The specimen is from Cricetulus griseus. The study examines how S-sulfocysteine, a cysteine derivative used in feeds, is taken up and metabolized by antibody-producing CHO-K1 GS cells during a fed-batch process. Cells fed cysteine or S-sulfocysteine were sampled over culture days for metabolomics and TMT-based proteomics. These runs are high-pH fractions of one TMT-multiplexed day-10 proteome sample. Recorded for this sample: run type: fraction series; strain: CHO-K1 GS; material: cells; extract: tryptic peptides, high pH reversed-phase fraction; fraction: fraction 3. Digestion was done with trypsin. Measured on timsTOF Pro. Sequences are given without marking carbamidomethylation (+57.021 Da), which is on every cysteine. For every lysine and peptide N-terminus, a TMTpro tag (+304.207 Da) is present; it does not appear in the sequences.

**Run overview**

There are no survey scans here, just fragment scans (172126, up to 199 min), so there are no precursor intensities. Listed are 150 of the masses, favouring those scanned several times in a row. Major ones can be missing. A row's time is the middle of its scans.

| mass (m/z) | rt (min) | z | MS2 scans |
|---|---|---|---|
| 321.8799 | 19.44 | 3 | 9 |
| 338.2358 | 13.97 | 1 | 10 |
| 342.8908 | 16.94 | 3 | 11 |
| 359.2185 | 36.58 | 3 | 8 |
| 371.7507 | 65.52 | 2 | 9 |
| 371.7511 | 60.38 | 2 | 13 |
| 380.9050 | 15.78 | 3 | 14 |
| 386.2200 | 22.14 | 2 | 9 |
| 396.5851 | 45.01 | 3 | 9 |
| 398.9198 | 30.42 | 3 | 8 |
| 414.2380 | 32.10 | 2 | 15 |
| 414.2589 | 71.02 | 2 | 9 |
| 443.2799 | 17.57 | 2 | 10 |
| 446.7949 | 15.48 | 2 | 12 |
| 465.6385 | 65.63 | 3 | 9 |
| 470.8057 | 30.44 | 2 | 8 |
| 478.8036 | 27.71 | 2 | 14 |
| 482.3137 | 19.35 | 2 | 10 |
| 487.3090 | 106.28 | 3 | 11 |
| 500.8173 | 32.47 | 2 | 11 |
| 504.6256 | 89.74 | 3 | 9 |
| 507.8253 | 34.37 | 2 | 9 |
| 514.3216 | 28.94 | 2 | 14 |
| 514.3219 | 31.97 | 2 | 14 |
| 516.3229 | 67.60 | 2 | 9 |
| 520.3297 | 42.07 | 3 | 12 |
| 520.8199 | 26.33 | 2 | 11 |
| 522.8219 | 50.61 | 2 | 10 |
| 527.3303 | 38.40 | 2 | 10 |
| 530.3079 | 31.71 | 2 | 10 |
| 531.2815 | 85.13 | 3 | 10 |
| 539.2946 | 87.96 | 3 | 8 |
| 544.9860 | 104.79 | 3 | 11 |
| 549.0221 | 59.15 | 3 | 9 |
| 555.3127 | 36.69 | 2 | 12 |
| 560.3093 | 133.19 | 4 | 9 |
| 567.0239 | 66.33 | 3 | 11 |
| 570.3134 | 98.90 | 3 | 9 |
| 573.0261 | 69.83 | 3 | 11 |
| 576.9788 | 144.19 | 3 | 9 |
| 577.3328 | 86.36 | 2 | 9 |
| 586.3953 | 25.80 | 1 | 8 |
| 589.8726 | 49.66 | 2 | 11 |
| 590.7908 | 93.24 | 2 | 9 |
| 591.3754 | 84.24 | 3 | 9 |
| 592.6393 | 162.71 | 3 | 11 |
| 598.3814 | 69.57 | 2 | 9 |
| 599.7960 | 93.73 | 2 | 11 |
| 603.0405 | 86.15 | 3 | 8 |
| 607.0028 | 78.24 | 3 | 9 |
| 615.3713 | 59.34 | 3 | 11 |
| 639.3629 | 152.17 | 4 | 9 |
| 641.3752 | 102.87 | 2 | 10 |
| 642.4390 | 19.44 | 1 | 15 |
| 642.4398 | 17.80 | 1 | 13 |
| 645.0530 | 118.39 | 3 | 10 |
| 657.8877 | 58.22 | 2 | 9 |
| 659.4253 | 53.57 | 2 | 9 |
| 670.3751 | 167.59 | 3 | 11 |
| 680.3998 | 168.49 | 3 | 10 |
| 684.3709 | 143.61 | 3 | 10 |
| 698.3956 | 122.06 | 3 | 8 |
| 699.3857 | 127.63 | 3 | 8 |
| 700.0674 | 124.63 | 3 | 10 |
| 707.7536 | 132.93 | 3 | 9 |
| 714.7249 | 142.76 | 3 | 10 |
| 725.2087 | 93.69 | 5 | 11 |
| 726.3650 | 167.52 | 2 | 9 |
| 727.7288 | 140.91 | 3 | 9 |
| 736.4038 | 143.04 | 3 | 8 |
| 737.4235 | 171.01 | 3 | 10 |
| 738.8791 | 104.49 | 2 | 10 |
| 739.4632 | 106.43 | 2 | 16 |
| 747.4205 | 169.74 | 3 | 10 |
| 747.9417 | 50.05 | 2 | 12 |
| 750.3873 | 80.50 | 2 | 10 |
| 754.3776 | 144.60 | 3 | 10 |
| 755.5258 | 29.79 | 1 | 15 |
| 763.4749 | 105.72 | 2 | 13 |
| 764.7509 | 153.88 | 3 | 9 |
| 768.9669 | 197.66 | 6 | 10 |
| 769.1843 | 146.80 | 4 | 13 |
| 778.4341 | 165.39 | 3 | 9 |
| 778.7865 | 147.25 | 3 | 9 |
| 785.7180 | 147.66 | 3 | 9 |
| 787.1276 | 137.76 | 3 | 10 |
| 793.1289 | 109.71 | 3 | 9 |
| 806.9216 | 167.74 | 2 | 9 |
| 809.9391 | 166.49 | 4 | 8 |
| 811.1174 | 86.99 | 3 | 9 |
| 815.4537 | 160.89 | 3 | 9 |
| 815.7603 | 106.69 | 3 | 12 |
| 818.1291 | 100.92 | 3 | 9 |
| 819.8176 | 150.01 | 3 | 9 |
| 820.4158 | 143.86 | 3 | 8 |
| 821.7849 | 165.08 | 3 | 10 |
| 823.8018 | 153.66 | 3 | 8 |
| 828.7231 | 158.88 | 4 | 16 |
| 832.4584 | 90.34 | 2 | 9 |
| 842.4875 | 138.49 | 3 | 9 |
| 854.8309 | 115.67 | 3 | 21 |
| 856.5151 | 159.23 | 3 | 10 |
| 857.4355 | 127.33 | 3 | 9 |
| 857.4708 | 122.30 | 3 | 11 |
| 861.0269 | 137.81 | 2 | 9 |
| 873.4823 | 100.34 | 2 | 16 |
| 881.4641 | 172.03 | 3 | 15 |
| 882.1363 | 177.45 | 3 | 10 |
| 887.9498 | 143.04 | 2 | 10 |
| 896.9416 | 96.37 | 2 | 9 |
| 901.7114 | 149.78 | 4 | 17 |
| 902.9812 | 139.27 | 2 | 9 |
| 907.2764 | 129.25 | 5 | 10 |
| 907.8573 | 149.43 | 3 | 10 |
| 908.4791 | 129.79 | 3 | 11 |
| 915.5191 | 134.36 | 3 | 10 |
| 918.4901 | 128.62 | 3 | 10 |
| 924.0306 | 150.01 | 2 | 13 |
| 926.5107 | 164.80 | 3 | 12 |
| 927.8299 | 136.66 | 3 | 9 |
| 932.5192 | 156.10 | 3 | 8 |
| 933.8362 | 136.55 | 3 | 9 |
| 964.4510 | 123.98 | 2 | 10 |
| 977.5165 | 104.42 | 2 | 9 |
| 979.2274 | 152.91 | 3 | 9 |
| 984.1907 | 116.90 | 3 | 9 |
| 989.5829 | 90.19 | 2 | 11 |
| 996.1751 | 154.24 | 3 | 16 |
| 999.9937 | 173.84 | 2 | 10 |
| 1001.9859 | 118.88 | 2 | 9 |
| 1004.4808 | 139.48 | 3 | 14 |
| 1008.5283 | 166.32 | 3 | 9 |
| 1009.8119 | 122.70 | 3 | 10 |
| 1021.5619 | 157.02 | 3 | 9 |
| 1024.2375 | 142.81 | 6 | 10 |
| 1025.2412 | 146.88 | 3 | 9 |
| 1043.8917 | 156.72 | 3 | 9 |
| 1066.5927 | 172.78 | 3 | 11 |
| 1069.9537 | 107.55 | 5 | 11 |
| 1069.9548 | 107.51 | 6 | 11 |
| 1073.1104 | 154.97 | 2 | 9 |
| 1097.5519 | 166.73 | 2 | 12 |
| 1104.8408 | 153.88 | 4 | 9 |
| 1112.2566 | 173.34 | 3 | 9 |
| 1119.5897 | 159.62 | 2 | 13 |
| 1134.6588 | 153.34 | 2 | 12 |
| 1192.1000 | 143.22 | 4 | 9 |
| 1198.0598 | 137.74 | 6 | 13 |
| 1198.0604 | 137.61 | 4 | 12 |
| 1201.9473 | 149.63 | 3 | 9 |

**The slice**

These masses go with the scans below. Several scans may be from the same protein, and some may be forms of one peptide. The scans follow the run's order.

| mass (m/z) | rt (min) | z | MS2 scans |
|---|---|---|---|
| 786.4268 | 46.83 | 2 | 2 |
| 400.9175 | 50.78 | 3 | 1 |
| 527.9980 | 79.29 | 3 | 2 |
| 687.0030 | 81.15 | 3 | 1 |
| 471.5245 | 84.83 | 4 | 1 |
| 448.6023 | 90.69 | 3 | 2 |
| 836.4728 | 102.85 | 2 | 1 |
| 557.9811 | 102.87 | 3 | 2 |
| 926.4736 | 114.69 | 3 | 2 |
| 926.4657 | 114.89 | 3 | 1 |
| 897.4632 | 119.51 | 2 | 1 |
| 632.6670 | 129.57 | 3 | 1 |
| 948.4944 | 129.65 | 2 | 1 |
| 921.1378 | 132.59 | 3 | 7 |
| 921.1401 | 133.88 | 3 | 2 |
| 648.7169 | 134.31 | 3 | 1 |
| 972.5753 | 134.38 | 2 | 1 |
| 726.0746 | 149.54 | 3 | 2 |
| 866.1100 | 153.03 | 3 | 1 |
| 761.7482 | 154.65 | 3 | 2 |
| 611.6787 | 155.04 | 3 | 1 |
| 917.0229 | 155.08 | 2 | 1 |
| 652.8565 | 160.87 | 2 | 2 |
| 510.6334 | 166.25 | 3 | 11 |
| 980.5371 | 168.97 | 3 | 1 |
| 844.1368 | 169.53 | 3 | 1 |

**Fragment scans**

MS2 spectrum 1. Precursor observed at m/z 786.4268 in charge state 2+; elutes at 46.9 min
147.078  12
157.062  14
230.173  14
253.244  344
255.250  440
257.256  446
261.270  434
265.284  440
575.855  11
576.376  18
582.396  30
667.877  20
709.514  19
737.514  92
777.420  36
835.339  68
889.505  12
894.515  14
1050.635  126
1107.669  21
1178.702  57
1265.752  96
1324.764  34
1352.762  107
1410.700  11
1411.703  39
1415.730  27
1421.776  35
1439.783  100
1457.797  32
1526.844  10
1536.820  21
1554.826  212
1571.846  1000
Peptide: KPTDGASSSN
Confidence: confident
Other candidates: none in contention
Protein: Nuclear autoantigenic sperm protein (Nasp, A0A8C2QDE0)
Peak assignments: 1571.846 prec+, 1050.635 b_4+, 1352.762 b_8+, 1439.783 b_9+, 1265.752 b_7+, 737.514 b_1+, 835.339 y_9+, 1178.702 b_6+, 777.420 prec-H2O++, 1421.776 b_9-H2O+, 1324.764 a_8+, 1107.669 b_5+, 667.877 b_8-H2O++, 709.514 a_1+

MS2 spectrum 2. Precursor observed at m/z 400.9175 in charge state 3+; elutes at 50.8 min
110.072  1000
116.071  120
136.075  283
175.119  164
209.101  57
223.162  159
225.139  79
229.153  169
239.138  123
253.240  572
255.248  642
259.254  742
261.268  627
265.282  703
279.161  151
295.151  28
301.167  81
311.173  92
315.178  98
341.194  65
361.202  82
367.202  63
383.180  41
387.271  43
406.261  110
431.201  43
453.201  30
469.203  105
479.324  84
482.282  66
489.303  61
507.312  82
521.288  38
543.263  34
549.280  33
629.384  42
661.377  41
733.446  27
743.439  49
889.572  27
Peptide: TTLVVAHR
Confidence: confident
Other candidates: none in contention
Protein: ATP-binding cassette sub-family B member 6 (Abcb6, A0A8C2MSI1)
Peak assignments: 110.072 immonium H, 175.119 y_1+, 406.261 b_1+, 479.324 a_2+, 507.312 b_2+, 482.282 y_4+, 489.303 b_2-H2O+, 295.151 y_2-NH3+, 889.572 b_6+

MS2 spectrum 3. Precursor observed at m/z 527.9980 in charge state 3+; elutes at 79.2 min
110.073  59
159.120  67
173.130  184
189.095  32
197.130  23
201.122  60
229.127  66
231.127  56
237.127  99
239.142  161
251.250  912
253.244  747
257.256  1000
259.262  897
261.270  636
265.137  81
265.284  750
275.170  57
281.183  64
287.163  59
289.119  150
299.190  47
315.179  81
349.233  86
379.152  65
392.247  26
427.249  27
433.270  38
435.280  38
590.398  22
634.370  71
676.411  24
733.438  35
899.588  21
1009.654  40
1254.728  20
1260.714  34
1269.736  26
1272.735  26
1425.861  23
Peptide: SIEVIEKR
Confidence: fairly confident
Other candidates: none in contention
Protein: Nuclear autoantigenic sperm protein (Nasp, A0A8C2QDE0)
Peak assignments: 634.370 b_3+, 733.438 b_4+, 392.247 b_1+, 590.398 y_2-NH3+

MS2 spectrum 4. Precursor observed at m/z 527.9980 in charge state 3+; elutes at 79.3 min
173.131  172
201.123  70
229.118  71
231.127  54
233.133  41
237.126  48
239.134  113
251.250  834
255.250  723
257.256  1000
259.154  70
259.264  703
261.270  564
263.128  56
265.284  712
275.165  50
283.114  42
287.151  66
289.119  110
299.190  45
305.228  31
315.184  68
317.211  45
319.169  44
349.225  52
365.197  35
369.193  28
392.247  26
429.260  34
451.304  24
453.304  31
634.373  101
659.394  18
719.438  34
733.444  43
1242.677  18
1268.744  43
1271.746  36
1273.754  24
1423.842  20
Same precursor as scan 3 and at about the same time. Shared peaks include that scan's b_1+, b_3+ and b_4+.
Peptide: SIEVIEKR
Confidence: fairly confident
Other candidates: none in contention
Protein: Nuclear autoantigenic sperm protein (Nasp, A0A8C2QDE0)
Peak assignments: 634.373 b_3+, 733.444 b_4+, 719.438 y_3-NH3+, 392.247 b_1+

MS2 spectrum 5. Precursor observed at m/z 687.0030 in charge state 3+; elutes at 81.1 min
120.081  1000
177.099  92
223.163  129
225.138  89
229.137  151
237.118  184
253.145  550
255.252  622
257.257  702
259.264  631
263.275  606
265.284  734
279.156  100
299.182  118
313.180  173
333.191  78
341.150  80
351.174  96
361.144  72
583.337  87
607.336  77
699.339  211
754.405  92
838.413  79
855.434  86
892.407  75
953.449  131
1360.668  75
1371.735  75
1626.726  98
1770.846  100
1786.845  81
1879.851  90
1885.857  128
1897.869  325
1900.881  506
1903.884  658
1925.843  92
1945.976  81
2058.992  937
Peptide: QSSFFGMDRPSQPRD
Confidence: fairly confident
Other candidates: none in contention
Protein: GDP-fucose protein O-fucosyltransferase 1 (POFUT1, P83337)
Peak assignments: 120.081 immonium F, 2058.992 prec+, 699.339 y_6+, 953.449 y_8-NH3+, 1626.726 y_14+, 754.405 b_4+, 855.434 y_7+, 838.413 y_7-NH3+, 607.336 b_3+, 1360.668 b_9+

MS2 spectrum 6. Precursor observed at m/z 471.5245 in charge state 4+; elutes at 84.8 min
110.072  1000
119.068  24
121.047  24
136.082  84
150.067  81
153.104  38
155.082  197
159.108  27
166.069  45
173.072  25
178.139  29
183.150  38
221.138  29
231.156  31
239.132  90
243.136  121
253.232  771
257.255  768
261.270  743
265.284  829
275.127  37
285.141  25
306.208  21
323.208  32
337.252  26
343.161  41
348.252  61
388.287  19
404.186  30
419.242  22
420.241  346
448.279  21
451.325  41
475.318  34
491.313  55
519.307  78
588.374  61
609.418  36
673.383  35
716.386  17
Peptide: DVPGAGPLHFHK
Confidence: fairly confident
Other candidates: none in contention
Protein: ATP-binding cassette sub-family B member 6 (Abcb6, A0A8C2MSI1)
Peak assignments: 110.072 immonium H, 420.241 b_1+, 519.307 b_2+, 588.374 y_2+, 491.313 a_2+, 451.325 y_1+, 673.383 b_4+

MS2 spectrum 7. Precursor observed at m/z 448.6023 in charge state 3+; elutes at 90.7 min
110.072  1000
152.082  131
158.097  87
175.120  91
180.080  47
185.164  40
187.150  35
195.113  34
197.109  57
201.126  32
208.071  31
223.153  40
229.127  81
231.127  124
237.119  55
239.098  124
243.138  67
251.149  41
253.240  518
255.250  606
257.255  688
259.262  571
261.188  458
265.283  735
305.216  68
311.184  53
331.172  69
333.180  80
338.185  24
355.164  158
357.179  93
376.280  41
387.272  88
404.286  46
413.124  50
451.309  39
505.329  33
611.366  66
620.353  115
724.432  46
Peptide: VTDISHLVR
Confidence: tentative
Other candidates: none in contention
Protein: Nuclear autoantigenic sperm protein (Nasp, A0A8C2QDE0), if the peptide is right
Peak assignments: 110.072 immonium H, 620.353 b_3+, 175.120 y_1+, 387.272 y_3+, 305.216 intact tag, 611.366 y_5+, 404.286 b_1+, 724.432 y_6+, 505.329 b_2+, 338.185 internal ISH

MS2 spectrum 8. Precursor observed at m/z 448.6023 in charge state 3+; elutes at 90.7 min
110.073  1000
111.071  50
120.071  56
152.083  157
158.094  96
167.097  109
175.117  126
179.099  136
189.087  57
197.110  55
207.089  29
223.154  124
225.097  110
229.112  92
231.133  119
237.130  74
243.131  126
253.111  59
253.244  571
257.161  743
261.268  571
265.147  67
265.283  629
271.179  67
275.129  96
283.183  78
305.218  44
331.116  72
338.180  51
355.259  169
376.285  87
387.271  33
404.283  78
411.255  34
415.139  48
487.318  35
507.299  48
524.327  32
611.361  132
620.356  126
Peptide: VTDISHLVR
Confidence: confident
Other candidates: none in contention
Protein: Nuclear autoantigenic sperm protein (Nasp, A0A8C2QDE0)
Peak assignments: 110.073 immonium H, 257.161 y_2-NH3+, 611.361 y_5+, 175.117 y_1+, 620.356 b_3+, 158.094 y_1-NH3+, 376.285 a_1+, 404.283 b_1+, 338.180 internal ISH, 507.299 y_4-NH3+, 487.318 b_2-H2O+, 387.271 y_3+, 524.327 y_4+

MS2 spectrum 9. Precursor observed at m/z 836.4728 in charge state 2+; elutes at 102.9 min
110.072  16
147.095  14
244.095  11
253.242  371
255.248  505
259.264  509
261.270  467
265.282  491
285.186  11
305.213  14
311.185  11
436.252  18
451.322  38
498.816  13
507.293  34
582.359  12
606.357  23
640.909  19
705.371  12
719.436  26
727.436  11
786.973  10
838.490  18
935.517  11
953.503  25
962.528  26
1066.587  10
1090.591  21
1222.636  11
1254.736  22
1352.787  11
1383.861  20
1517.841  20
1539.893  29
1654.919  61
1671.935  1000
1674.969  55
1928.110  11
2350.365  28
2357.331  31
Peptide: MAVLNEQMK
Confidence: fairly confident
Other candidates: none in contention
Protein: Nuclear autoantigenic sperm protein (Nasp, A0A8C2QDE0)
Peak assignments: 1671.935 prec+, 451.322 y_1+, 507.293 b_2+, 719.436 b_4+, 962.528 b_6+, 953.503 y_5+, 606.357 b_3+, 1090.591 b_7+, 436.252 b_1+, 305.213 intact tag, 582.359 y_2+, 1066.587 y_6+

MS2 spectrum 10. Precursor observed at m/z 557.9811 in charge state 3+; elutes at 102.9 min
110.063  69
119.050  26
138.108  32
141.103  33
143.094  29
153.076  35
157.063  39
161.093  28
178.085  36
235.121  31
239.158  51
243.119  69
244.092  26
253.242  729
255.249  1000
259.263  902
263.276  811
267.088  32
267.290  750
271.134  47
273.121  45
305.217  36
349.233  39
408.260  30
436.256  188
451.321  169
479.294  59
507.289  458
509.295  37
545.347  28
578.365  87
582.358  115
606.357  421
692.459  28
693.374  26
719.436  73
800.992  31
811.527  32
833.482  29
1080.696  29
Same neutral mass as scan 9, in a different charge state and at about the same time. Shared peaks include scan 9's b_1+, b_2+, b_3+, b_4+, y_1+ and y_2+.
Peptide: MAVLNEQMK
Confidence: confident
Other candidates: none in contention
Protein: Nuclear autoantigenic sperm protein (Nasp, A0A8C2QDE0)
Peak assignments: 507.289 b_2+, 606.357 b_3+, 436.256 b_1+, 451.321 y_1+, 582.358 y_2+, 578.365 a_3+, 719.436 b_4+, 479.294 a_2+, 408.260 a_1+, 833.482 b_5+

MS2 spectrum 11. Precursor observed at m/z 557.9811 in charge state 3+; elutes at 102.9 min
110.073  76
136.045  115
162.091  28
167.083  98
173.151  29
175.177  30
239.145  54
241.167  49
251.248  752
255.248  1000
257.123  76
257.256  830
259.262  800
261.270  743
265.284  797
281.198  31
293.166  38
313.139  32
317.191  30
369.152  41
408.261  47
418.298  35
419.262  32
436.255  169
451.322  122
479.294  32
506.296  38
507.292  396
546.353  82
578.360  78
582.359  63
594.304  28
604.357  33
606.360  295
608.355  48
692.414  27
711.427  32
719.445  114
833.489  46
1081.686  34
Same precursor as scan 10 and at about the same time. Shared peaks include that scan's b_1+, b_2+, b_3+, b_4+, b_5+, y_1+ and y_2+.
Peptide: MAVLNEQMK
Confidence: confident
Other candidates: none in contention
Protein: Nuclear autoantigenic sperm protein (Nasp, A0A8C2QDE0)
Peak assignments: 507.292 b_2+, 606.360 b_3+, 436.255 b_1+, 451.322 y_1+, 719.445 b_4+, 578.360 a_3+, 582.359 y_2+, 408.261 a_1+, 833.489 b_5+, 479.294 a_2+

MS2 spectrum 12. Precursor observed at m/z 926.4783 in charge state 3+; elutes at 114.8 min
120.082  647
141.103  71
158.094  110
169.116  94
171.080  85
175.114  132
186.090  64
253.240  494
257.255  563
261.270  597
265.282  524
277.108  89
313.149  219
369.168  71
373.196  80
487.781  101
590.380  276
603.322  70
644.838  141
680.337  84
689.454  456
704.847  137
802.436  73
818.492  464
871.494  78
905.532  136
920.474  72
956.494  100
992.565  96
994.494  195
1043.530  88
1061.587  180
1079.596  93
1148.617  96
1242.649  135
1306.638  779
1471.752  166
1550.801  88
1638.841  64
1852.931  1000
Peptide: ATLVESSSSGFTPSGAGASVSM[+15.9949]IASR
Confidence: fairly confident
Other candidates: none in contention
Protein: Nuclear autoantigenic sperm protein (Nasp, A0A8C2QDE0)
Peak assignments: 1306.638 y_14+, 120.082 immonium F, 818.492 b_5+, 689.454 b_4+, 590.380 b_3+, 313.149 internal PSGA, 994.494 y_10+, 1061.587 b_8-H2O+, 1471.752 b_12+, 905.532 b_6+, 158.094 y_1-NH3+, 1148.617 b_9-H2O+, 992.565 b_7+, 1079.596 b_8+, 1550.801 b_13-H2O+, 680.337 y_6+, 802.436 y_8-CH4SO+, 920.474 prec-H2O+++

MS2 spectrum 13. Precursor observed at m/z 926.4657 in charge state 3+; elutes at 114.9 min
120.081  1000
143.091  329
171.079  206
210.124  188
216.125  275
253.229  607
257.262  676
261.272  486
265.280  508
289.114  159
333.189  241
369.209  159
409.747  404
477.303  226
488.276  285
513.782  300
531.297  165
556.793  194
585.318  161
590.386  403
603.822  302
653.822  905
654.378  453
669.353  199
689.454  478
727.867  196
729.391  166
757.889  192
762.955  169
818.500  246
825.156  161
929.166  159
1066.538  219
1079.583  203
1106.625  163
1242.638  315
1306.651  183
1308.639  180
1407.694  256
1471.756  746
Same precursor as scan 12 and at about the same time. Recurring here: scan 12's b_3+, b_4+, b_5+, b_8+, b_12+ and y_14+.
Peptide: ATLVESSSSGFTPSGAGASVSM[+15.9949]IASR
Confidence: fairly confident
Other candidates: none in contention
Protein: Nuclear autoantigenic sperm protein (Nasp, A0A8C2QDE0)
Peak assignments: 120.081 immonium F, 653.822 y_14++, 1471.756 b_12+, 689.454 b_4+, 590.386 b_3+, 1407.694 y_15+, 818.500 b_5+, 333.189 y_3+, 477.303 b_2+, 1079.583 b_8+, 1306.651 y_14+

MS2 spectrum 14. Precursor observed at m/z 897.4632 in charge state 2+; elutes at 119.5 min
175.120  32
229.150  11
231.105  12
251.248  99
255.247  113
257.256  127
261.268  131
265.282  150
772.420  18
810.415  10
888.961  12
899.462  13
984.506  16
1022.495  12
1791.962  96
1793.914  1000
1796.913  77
Peptide: TMCLPDLNEIQR
Confidence: fairly confident
Other candidates: none in contention
Protein: GDP-fucose protein O-fucosyltransferase 1 (POFUT1, P83337)
Peak assignments: 1793.914 prec+, 175.120 y_1+, 772.420 y_6+, 984.506 y_8+, 1022.495 b_6+, 888.961 prec-NH3++, 810.415 b_4+

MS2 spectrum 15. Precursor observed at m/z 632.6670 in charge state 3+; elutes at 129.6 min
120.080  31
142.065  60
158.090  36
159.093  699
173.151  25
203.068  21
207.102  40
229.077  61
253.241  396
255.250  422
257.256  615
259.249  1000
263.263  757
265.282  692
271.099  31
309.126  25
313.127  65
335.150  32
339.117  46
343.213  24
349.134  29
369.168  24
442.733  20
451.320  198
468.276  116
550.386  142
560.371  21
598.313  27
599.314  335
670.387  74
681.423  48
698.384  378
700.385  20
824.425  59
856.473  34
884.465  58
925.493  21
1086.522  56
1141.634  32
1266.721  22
Peptide: YMVWSDEMVK
Confidence: confident
Other candidates: none in contention
Protein: GDP-fucose protein O-fucosyltransferase 1 (POFUT1, P83337)
Peak assignments: 159.093 immonium W, 698.384 b_3+, 599.314 b_2+, 451.320 y_1+, 550.386 y_2+, 468.276 b_1+, 670.387 a_3+, 884.465 b_4+, 1086.522 b_6+, 681.423 y_3+, 856.473 a_4+, 925.493 y_5+

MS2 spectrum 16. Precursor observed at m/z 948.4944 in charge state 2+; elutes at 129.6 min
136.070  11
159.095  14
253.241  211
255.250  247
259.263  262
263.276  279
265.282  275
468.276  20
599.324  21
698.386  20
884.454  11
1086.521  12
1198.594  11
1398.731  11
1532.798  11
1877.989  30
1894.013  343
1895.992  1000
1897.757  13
The same neutral mass as scan 15, in a different charge state and at about the same time. Recurring here: that scan's b_1+, b_2+, b_3+, b_4+ and b_6+.
Peptide: YMVWSDEMVK
Confidence: fairly confident
Other candidates: none in contention
Protein: GDP-fucose protein O-fucosyltransferase 1 (POFUT1, P83337)
Peak assignments: 1895.992 prec+, 599.324 b_2+, 468.276 b_1+, 698.386 b_3+, 1086.521 b_6+, 884.454 b_4+, 1198.594 y_7+

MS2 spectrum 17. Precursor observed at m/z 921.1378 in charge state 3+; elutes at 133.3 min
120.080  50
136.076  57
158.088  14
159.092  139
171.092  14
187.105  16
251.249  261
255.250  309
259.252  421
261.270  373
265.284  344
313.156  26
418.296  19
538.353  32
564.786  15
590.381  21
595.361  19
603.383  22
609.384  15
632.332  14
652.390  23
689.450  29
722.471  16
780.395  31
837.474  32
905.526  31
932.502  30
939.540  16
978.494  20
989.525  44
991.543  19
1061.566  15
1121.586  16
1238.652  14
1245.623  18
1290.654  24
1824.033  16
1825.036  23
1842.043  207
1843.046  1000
Relative to scan 13, this peptide measures about 15.98 Da lighter. Recurring here: scan 13's b_3+ and b_4+. Shifted by that mass: scan 13's y_14+ to 1290.654.
Peptide: ATLVESSSSGFTPSGAGASVSMIASR
Confidence: tentative
Other candidates: none in contention
Protein: Nuclear autoantigenic sperm protein (Nasp, A0A8C2QDE0), if the peptide is right
Peak assignments: 120.080 immonium F, 905.526 b_6+, 689.450 b_4+, 1290.654 y_14+, 590.381 b_3+, 978.494 y_10+, 1061.566 b_8-H2O+
Further peaks fit a co-eluting peptide: GQIEEAGWSYVGGWTGQGGSK, 3+, precursor 921.48. Ions: 538.353 y_2+, 652.390 y_4+, 837.474 y_6+, 932.502 b_6+, 989.525 b_7+

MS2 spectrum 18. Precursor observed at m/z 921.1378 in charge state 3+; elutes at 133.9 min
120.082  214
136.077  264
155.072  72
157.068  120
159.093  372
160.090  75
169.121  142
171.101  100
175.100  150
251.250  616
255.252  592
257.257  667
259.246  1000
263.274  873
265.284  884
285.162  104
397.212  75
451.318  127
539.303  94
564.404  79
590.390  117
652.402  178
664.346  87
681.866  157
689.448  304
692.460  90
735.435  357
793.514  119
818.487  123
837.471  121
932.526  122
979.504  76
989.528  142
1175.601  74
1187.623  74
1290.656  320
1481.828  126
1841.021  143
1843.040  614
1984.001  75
Compared with scan 13, this peptide measures about 15.98 Da lighter. Recurring here: that scan's b_3+, b_4+ and b_5+. Shifted by that mass: scan 13's y_14+ to 1290.656.
Peptide: ATLVESSSSGFTPSGAGASVSMIASR
Confidence: tentative
Other candidates: none in contention
Protein: Nuclear autoantigenic sperm protein (Nasp, A0A8C2QDE0), if the peptide is right
Peak assignments: 1290.656 y_14+, 689.448 b_4+, 120.082 immonium F, 818.487 b_5+, 590.390 b_3+, 664.346 y_6+, 1175.601 y_13-H2O+

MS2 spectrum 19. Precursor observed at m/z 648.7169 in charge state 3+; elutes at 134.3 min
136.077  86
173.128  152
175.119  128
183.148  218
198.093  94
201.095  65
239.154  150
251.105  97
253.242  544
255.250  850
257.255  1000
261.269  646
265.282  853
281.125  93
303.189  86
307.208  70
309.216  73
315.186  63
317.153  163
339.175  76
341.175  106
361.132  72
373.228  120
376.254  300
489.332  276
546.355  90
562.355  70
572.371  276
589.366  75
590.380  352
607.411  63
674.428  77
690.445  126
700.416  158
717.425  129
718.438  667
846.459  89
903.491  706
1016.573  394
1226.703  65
Peptide: ALTQPLLGEQSLLTR
Confidence: confident
Other candidates: none in contention
Protein: Diacylglycerol lipase-beta (Daglb, A0A8C2MEG3)
Peak assignments: 903.491 y_8+, 718.438 b_4+, 1016.573 y_9+, 590.380 b_3+, 376.254 b_1+, 489.332 b_2+, 572.371 b_3-H2O+, 717.425 y_6+, 175.119 y_1+, 690.445 a_4+, 846.459 y_7+, 589.366 y_5+, 1226.703 y_11+

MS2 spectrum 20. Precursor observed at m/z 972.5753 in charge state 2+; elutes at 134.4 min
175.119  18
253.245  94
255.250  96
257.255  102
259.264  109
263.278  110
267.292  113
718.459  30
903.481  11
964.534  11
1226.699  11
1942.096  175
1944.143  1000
The same neutral mass as scan 19, in a different charge state and at about the same time. Recurring here: that scan's y_1+, y_8+ and y_11+.
Peptide: ALTQPLLGEQSLLTR
Confidence: tentative
Other candidates: none in contention
Protein: Diacylglycerol lipase-beta (Daglb, A0A8C2MEG3), if the peptide is right
Peak assignments: 1944.143 prec+, 175.119 y_1+, 1226.699 y_11+, 903.481 y_8+

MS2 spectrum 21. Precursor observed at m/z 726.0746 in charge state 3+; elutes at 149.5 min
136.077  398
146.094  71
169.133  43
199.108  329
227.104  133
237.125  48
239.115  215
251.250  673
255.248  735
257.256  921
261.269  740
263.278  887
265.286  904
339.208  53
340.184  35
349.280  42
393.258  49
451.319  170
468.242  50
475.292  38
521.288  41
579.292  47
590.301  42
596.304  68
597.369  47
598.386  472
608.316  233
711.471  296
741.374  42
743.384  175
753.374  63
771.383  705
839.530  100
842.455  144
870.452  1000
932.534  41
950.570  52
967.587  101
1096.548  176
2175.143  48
Peptide: SESYVPEIQQLFK
Confidence: confident
Other candidates: none in contention
Protein: GDP-fucose protein O-fucosyltransferase 1 (POFUT1, P83337)
Peak assignments: 870.452 b_5+, 771.383 b_4+, 598.386 y_2+, 136.077 immonium Y, 711.471 y_3+, 608.316 b_3+, 1096.548 b_7+, 743.384 a_4+, 451.319 y_1+, 842.455 a_5+, 967.587 y_5+, 839.530 y_4+, 596.304 internal PEIQQ, 753.374 b_4-H2O+, 950.570 y_5-NH3+, 468.242 internal PEIQ, 521.288 b_2+, 340.184 internal PEI

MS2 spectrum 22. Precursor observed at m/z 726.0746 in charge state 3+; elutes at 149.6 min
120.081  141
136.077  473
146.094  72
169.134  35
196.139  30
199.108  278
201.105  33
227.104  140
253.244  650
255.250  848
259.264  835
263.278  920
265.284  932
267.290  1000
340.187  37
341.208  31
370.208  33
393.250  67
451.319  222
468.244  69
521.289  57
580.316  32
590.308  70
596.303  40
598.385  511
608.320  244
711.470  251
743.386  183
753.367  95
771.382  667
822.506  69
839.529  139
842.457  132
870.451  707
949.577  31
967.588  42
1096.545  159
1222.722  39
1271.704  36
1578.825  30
The same precursor as scan 21 and at about the same time. The peaks in common include that scan's b_4+, b_5+, b_7+, y_1+, y_2+, y_3+, y_4+ and y_5+.
Peptide: SESYVPEIQQLFK
Confidence: confident
Other candidates: none in contention
Protein: GDP-fucose protein O-fucosyltransferase 1 (POFUT1, P83337)
Peak assignments: 870.451 b_5+, 771.382 b_4+, 598.385 y_2+, 136.077 immonium Y, 711.470 y_3+, 608.320 b_3+, 451.319 y_1+, 743.386 a_4+, 1096.545 b_7+, 120.081 immonium F, 839.529 y_4+, 842.457 a_5+, 753.367 b_4-H2O+, 590.308 b_3-H2O+, 468.244 internal PEIQ, 822.506 y_4-NH3+, 521.289 b_2+, 967.588 y_5+, 596.303 internal PEIQQ, 340.187 internal PEI, 370.208 internal IQQ, 1578.825 b_11+

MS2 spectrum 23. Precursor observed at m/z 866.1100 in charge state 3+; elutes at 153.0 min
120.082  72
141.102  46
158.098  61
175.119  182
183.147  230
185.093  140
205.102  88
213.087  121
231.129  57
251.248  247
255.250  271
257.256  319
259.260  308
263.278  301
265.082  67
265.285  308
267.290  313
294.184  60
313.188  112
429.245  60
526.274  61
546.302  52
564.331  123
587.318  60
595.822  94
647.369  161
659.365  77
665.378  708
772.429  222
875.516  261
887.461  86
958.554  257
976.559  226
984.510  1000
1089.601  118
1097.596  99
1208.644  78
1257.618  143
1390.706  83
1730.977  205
Relative to scan 14, the neutral mass is about 802.40 Da heavier. The peaks in common include scan 14's y_1+, y_6+ and y_8+.
Peptide: STATPLTMTMCLPDLNEIQR
Confidence: confident
Other candidates: none in contention
Protein: GDP-fucose protein O-fucosyltransferase 1 (POFUT1, P83337)
Peak assignments: 984.510 y_8+, 665.378 b_4+, 875.516 b_6+, 958.554 b_7-H2O+, 976.559 b_7+, 772.429 y_6+, 175.119 y_1+, 647.369 b_4-H2O+, 1257.618 y_10+, 185.093 internal PD-CO, 564.331 b_3+, 213.087 internal PD, 1089.601 b_8-H2O+, 1097.596 y_9+, 887.461 y_7+, 1208.644 b_9+

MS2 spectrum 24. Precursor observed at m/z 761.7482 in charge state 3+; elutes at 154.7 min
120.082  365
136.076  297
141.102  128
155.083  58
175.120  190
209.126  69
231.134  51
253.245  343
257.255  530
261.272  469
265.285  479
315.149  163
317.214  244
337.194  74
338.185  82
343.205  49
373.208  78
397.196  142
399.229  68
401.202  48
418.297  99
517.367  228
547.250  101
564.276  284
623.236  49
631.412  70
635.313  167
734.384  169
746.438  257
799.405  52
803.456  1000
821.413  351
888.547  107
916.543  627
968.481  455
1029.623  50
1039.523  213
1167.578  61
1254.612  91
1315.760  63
Peptide: LVNDGILSQAFSVAPEYR
Confidence: confident
Other candidates: none in contention
Protein: Diacylglycerol lipase-beta (Daglb, A0A8C2MEG3)
Peak assignments: 803.456 b_5+, 916.543 b_6+, 968.481 y_8+, 120.082 immonium F, 821.413 y_7+, 136.076 immonium Y, 564.276 y_4+, 746.438 b_4+, 517.367 b_2+, 1039.523 y_9+, 175.120 y_1+, 734.384 y_6+, 635.313 y_5+, 888.547 a_6+, 547.250 y_4-NH3+, 418.297 b_1+, 1254.612 y_11+, 338.185 y_2+, 631.412 b_3+, 1315.760 b_10+, 1167.578 y_10+, 1029.623 b_7+

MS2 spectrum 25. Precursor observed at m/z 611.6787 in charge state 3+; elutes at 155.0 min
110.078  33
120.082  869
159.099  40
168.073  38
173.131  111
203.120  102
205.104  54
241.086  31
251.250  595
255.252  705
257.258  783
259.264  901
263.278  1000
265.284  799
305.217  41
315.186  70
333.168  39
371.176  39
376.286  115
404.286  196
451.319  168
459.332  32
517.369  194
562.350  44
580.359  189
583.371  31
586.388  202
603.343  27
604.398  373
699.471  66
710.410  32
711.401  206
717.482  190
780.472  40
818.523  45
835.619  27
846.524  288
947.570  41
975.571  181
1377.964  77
Peptide: VISLEEFMEK
Confidence: confident
Other candidates: none in contention
Protein: GDP-fucose protein O-fucosyltransferase 1 (POFUT1, P83337)
Peak assignments: 120.082 immonium F, 604.398 b_3+, 846.524 b_5+, 711.401 y_3+, 586.388 b_3-H2O+, 404.286 b_1+, 517.369 b_2+, 717.482 b_4+, 580.359 y_2+, 975.571 b_6+, 451.319 y_1+, 376.286 a_1+, 699.471 b_4-H2O+, 562.350 y_2-H2O+, 947.570 a_6+

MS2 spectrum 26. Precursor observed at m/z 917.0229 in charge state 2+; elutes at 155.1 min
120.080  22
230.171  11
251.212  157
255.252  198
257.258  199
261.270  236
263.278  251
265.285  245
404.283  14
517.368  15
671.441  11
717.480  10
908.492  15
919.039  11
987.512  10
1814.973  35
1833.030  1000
Same neutral mass as scan 25, at another charge and at about the same time. The peaks in common include that scan's b_1+, b_2+ and b_4+.
Peptide: VISLEEFMEK
Confidence: fairly confident
Other candidates: none in contention
Protein: GDP-fucose protein O-fucosyltransferase 1 (POFUT1, P83337)
Peak assignments: 1833.030 prec+, 120.080 immonium F, 908.492 prec-NH3++, 517.368 b_2+, 404.283 b_1+, 717.480 b_4+, 987.512 y_5+

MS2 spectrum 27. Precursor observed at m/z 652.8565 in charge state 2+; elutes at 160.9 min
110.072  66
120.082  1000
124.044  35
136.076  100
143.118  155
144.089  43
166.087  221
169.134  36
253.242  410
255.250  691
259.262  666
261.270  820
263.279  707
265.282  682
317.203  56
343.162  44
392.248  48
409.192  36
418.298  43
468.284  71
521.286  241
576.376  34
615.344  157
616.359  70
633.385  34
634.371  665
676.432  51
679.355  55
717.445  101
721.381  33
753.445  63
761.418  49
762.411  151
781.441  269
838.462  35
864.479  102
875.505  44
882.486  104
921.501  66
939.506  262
Peptide: SELFTGISF
Confidence: confident
Other candidates: none in contention
Protein: GDP-fucose protein O-fucosyltransferase 1 (POFUT1, P83337)
Peak assignments: 120.082 immonium F, 634.371 b_3+, 781.441 b_4+, 939.506 b_6+, 521.286 b_2+, 166.087 y_1+, 882.486 b_5+, 864.479 b_5-H2O+, 616.359 b_3-H2O+, 921.501 b_6-H2O+, 753.445 a_4+, 392.248 b_1+

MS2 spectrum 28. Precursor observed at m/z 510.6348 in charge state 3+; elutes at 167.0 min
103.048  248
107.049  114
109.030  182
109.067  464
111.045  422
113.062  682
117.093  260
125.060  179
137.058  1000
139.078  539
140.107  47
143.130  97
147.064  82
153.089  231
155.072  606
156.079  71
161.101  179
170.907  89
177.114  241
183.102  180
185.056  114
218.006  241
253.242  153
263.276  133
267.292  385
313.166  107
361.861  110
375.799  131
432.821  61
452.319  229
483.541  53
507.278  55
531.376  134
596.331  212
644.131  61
Peptide: unassigned

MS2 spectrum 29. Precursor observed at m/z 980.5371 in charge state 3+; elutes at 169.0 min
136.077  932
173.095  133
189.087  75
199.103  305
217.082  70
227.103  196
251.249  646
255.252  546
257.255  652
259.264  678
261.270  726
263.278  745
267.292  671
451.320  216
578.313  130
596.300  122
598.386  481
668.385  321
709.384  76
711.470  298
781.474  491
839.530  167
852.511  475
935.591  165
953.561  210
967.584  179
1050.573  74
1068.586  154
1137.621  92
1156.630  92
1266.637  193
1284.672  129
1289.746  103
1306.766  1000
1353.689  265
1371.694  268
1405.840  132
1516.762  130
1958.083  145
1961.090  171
Relative to scan 21, this peptide measures about 763.39 Da heavier. Shared peaks include that scan's y_1+, y_2+, y_3+, y_4+ and y_5+. Shifted by that mass: that scan's b_2+ to 1284.672 (b_9+ here), b_3+ to 1371.694 (b_10+ here).
Peptide: SIYIATDSESYVPEIQQLFK
Confidence: confident
Other candidates: none in contention
Protein: GDP-fucose protein O-fucosyltransferase 1 (POFUT1, P83337)
Peak assignments: 1306.766 y_8+, 136.077 immonium Y, 781.474 b_4+, 598.386 y_2+, 852.511 b_5+, 668.385 b_3+, 711.470 y_3+, 1371.694 b_10+, 1353.689 b_10-H2O+, 451.320 y_1+, 953.561 b_6+, 227.103 internal PE, 1266.637 b_9-H2O+, 967.584 y_5+, 839.530 y_4+, 1068.586 b_7+, 1405.840 y_9+, 1516.762 b_11-H2O+, 1284.672 b_9+, 596.300 internal PEIQQ, 1289.746 y_8-NH3+, 1137.621 b_8-H2O+, 709.384 internal PEIQQL, 189.087 internal TD-CO, 1050.573 b_7-H2O+, 217.082 internal TD

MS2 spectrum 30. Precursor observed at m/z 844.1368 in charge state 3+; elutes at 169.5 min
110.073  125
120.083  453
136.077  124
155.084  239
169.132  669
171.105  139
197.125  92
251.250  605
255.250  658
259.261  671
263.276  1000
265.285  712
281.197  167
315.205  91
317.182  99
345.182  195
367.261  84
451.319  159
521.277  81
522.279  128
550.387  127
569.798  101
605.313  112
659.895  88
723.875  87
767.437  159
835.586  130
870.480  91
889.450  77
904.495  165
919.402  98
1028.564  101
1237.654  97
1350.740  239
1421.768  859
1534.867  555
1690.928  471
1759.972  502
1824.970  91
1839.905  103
Peptide: FPPEEHPVLALPGAPAQFPVL
Confidence: leaning
Other candidates: none in contention
Protein: GDP-fucose protein O-fucosyltransferase 1 (POFUT1, P83337), if the peptide is right
Peak assignments: 1421.768 b_10+, 1534.867 b_11+, 1759.972 b_14+, 120.083 immonium F, 1350.740 b_9+, 110.073 immonium H, 1028.564 b_17++, 569.798 b_7++, 1237.654 b_8+

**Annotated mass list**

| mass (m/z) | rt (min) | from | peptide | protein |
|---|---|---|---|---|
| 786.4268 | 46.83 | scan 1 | KPTDGASSSN | Nasp |
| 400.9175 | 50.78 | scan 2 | TTLVVAHR | Abcb6 |
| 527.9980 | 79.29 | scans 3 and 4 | SIEVIEKR | Nasp |
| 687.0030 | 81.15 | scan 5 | QSSFFGMDRPSQPRD | POFUT1 |
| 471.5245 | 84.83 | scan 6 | DVPGAGPLHFHK | Abcb6 |
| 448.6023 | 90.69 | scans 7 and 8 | VTDISHLVR | Nasp |
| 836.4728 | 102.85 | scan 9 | MAVLNEQMK | Nasp |
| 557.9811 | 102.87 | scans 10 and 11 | MAVLNEQMK | Nasp |
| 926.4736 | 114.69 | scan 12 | ATLVESSSSGFTPSGAGASVSM[+15.9949]IASR | Nasp |
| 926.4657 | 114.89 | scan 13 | ATLVESSSSGFTPSGAGASVSM[+15.9949]IASR | Nasp |
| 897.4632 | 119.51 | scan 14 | TMCLPDLNEIQR | POFUT1 |
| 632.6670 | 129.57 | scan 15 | YMVWSDEMVK | POFUT1 |
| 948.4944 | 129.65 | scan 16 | YMVWSDEMVK | POFUT1 |
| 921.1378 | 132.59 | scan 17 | ATLVESSSSGFTPSGAGASVSMIASR (uncertain) | Nasp, if the peptide is right |
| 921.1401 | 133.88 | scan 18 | ATLVESSSSGFTPSGAGASVSMIASR (uncertain) | Nasp, if the peptide is right |
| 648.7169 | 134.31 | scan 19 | ALTQPLLGEQSLLTR | Daglb |
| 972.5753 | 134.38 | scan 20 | ALTQPLLGEQSLLTR (uncertain) | Daglb, if the peptide is right |
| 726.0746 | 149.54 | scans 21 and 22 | SESYVPEIQQLFK | POFUT1 |
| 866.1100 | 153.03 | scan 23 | STATPLTMTMCLPDLNEIQR | POFUT1 |
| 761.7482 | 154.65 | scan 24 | LVNDGILSQAFSVAPEYR | Daglb |
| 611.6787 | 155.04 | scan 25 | VISLEEFMEK | POFUT1 |
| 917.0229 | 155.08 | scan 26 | VISLEEFMEK | POFUT1 |
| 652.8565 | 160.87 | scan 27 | SELFTGISF | POFUT1 |
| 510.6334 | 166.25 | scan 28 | no label | - |
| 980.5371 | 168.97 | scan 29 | SIYIATDSESYVPEIQQLFK | POFUT1 |
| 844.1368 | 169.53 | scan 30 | FPPEEHPVLALPGAPAQFPVL (uncertain) | POFUT1, if the peptide is right |

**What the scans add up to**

- Scans 1, 3, 4, 8, 9, 10, 11, 12 and 13: 5 peptides of Nuclear autoantigenic sperm protein (Nasp, A0A8C2QDE0). These scans cover residues 592-608, 654-689 and 691-699 of its 777 residues. Scans 7, 17 and 18 may belong here too.
- Scans 2 and 6: 2 peptides of ATP-binding cassette sub-family B member 6 (Abcb6, A0A8C2MSI1). These scans cover residues 576-587 and 777-784 of its 843 residues.
- Scans 5, 14, 15, 16, 21, 22, 23, 25, 26, 27 and 29: 8 peptides of GDP-fucose protein O-fucosyltransferase 1 (POFUT1, P83337). These scans cover residues 106-115, 166-174, 215-224, 277-296, 309-328 and 376-390 of its 392 residues. Scan 30 may belong here too.
- Scans 19 and 24: 2 peptides of Diacylglycerol lipase-beta (Daglb, A0A8C2MEG3). These scans cover residues 419-436 and 554-568 of its 671 residues. Scan 20 may belong here too.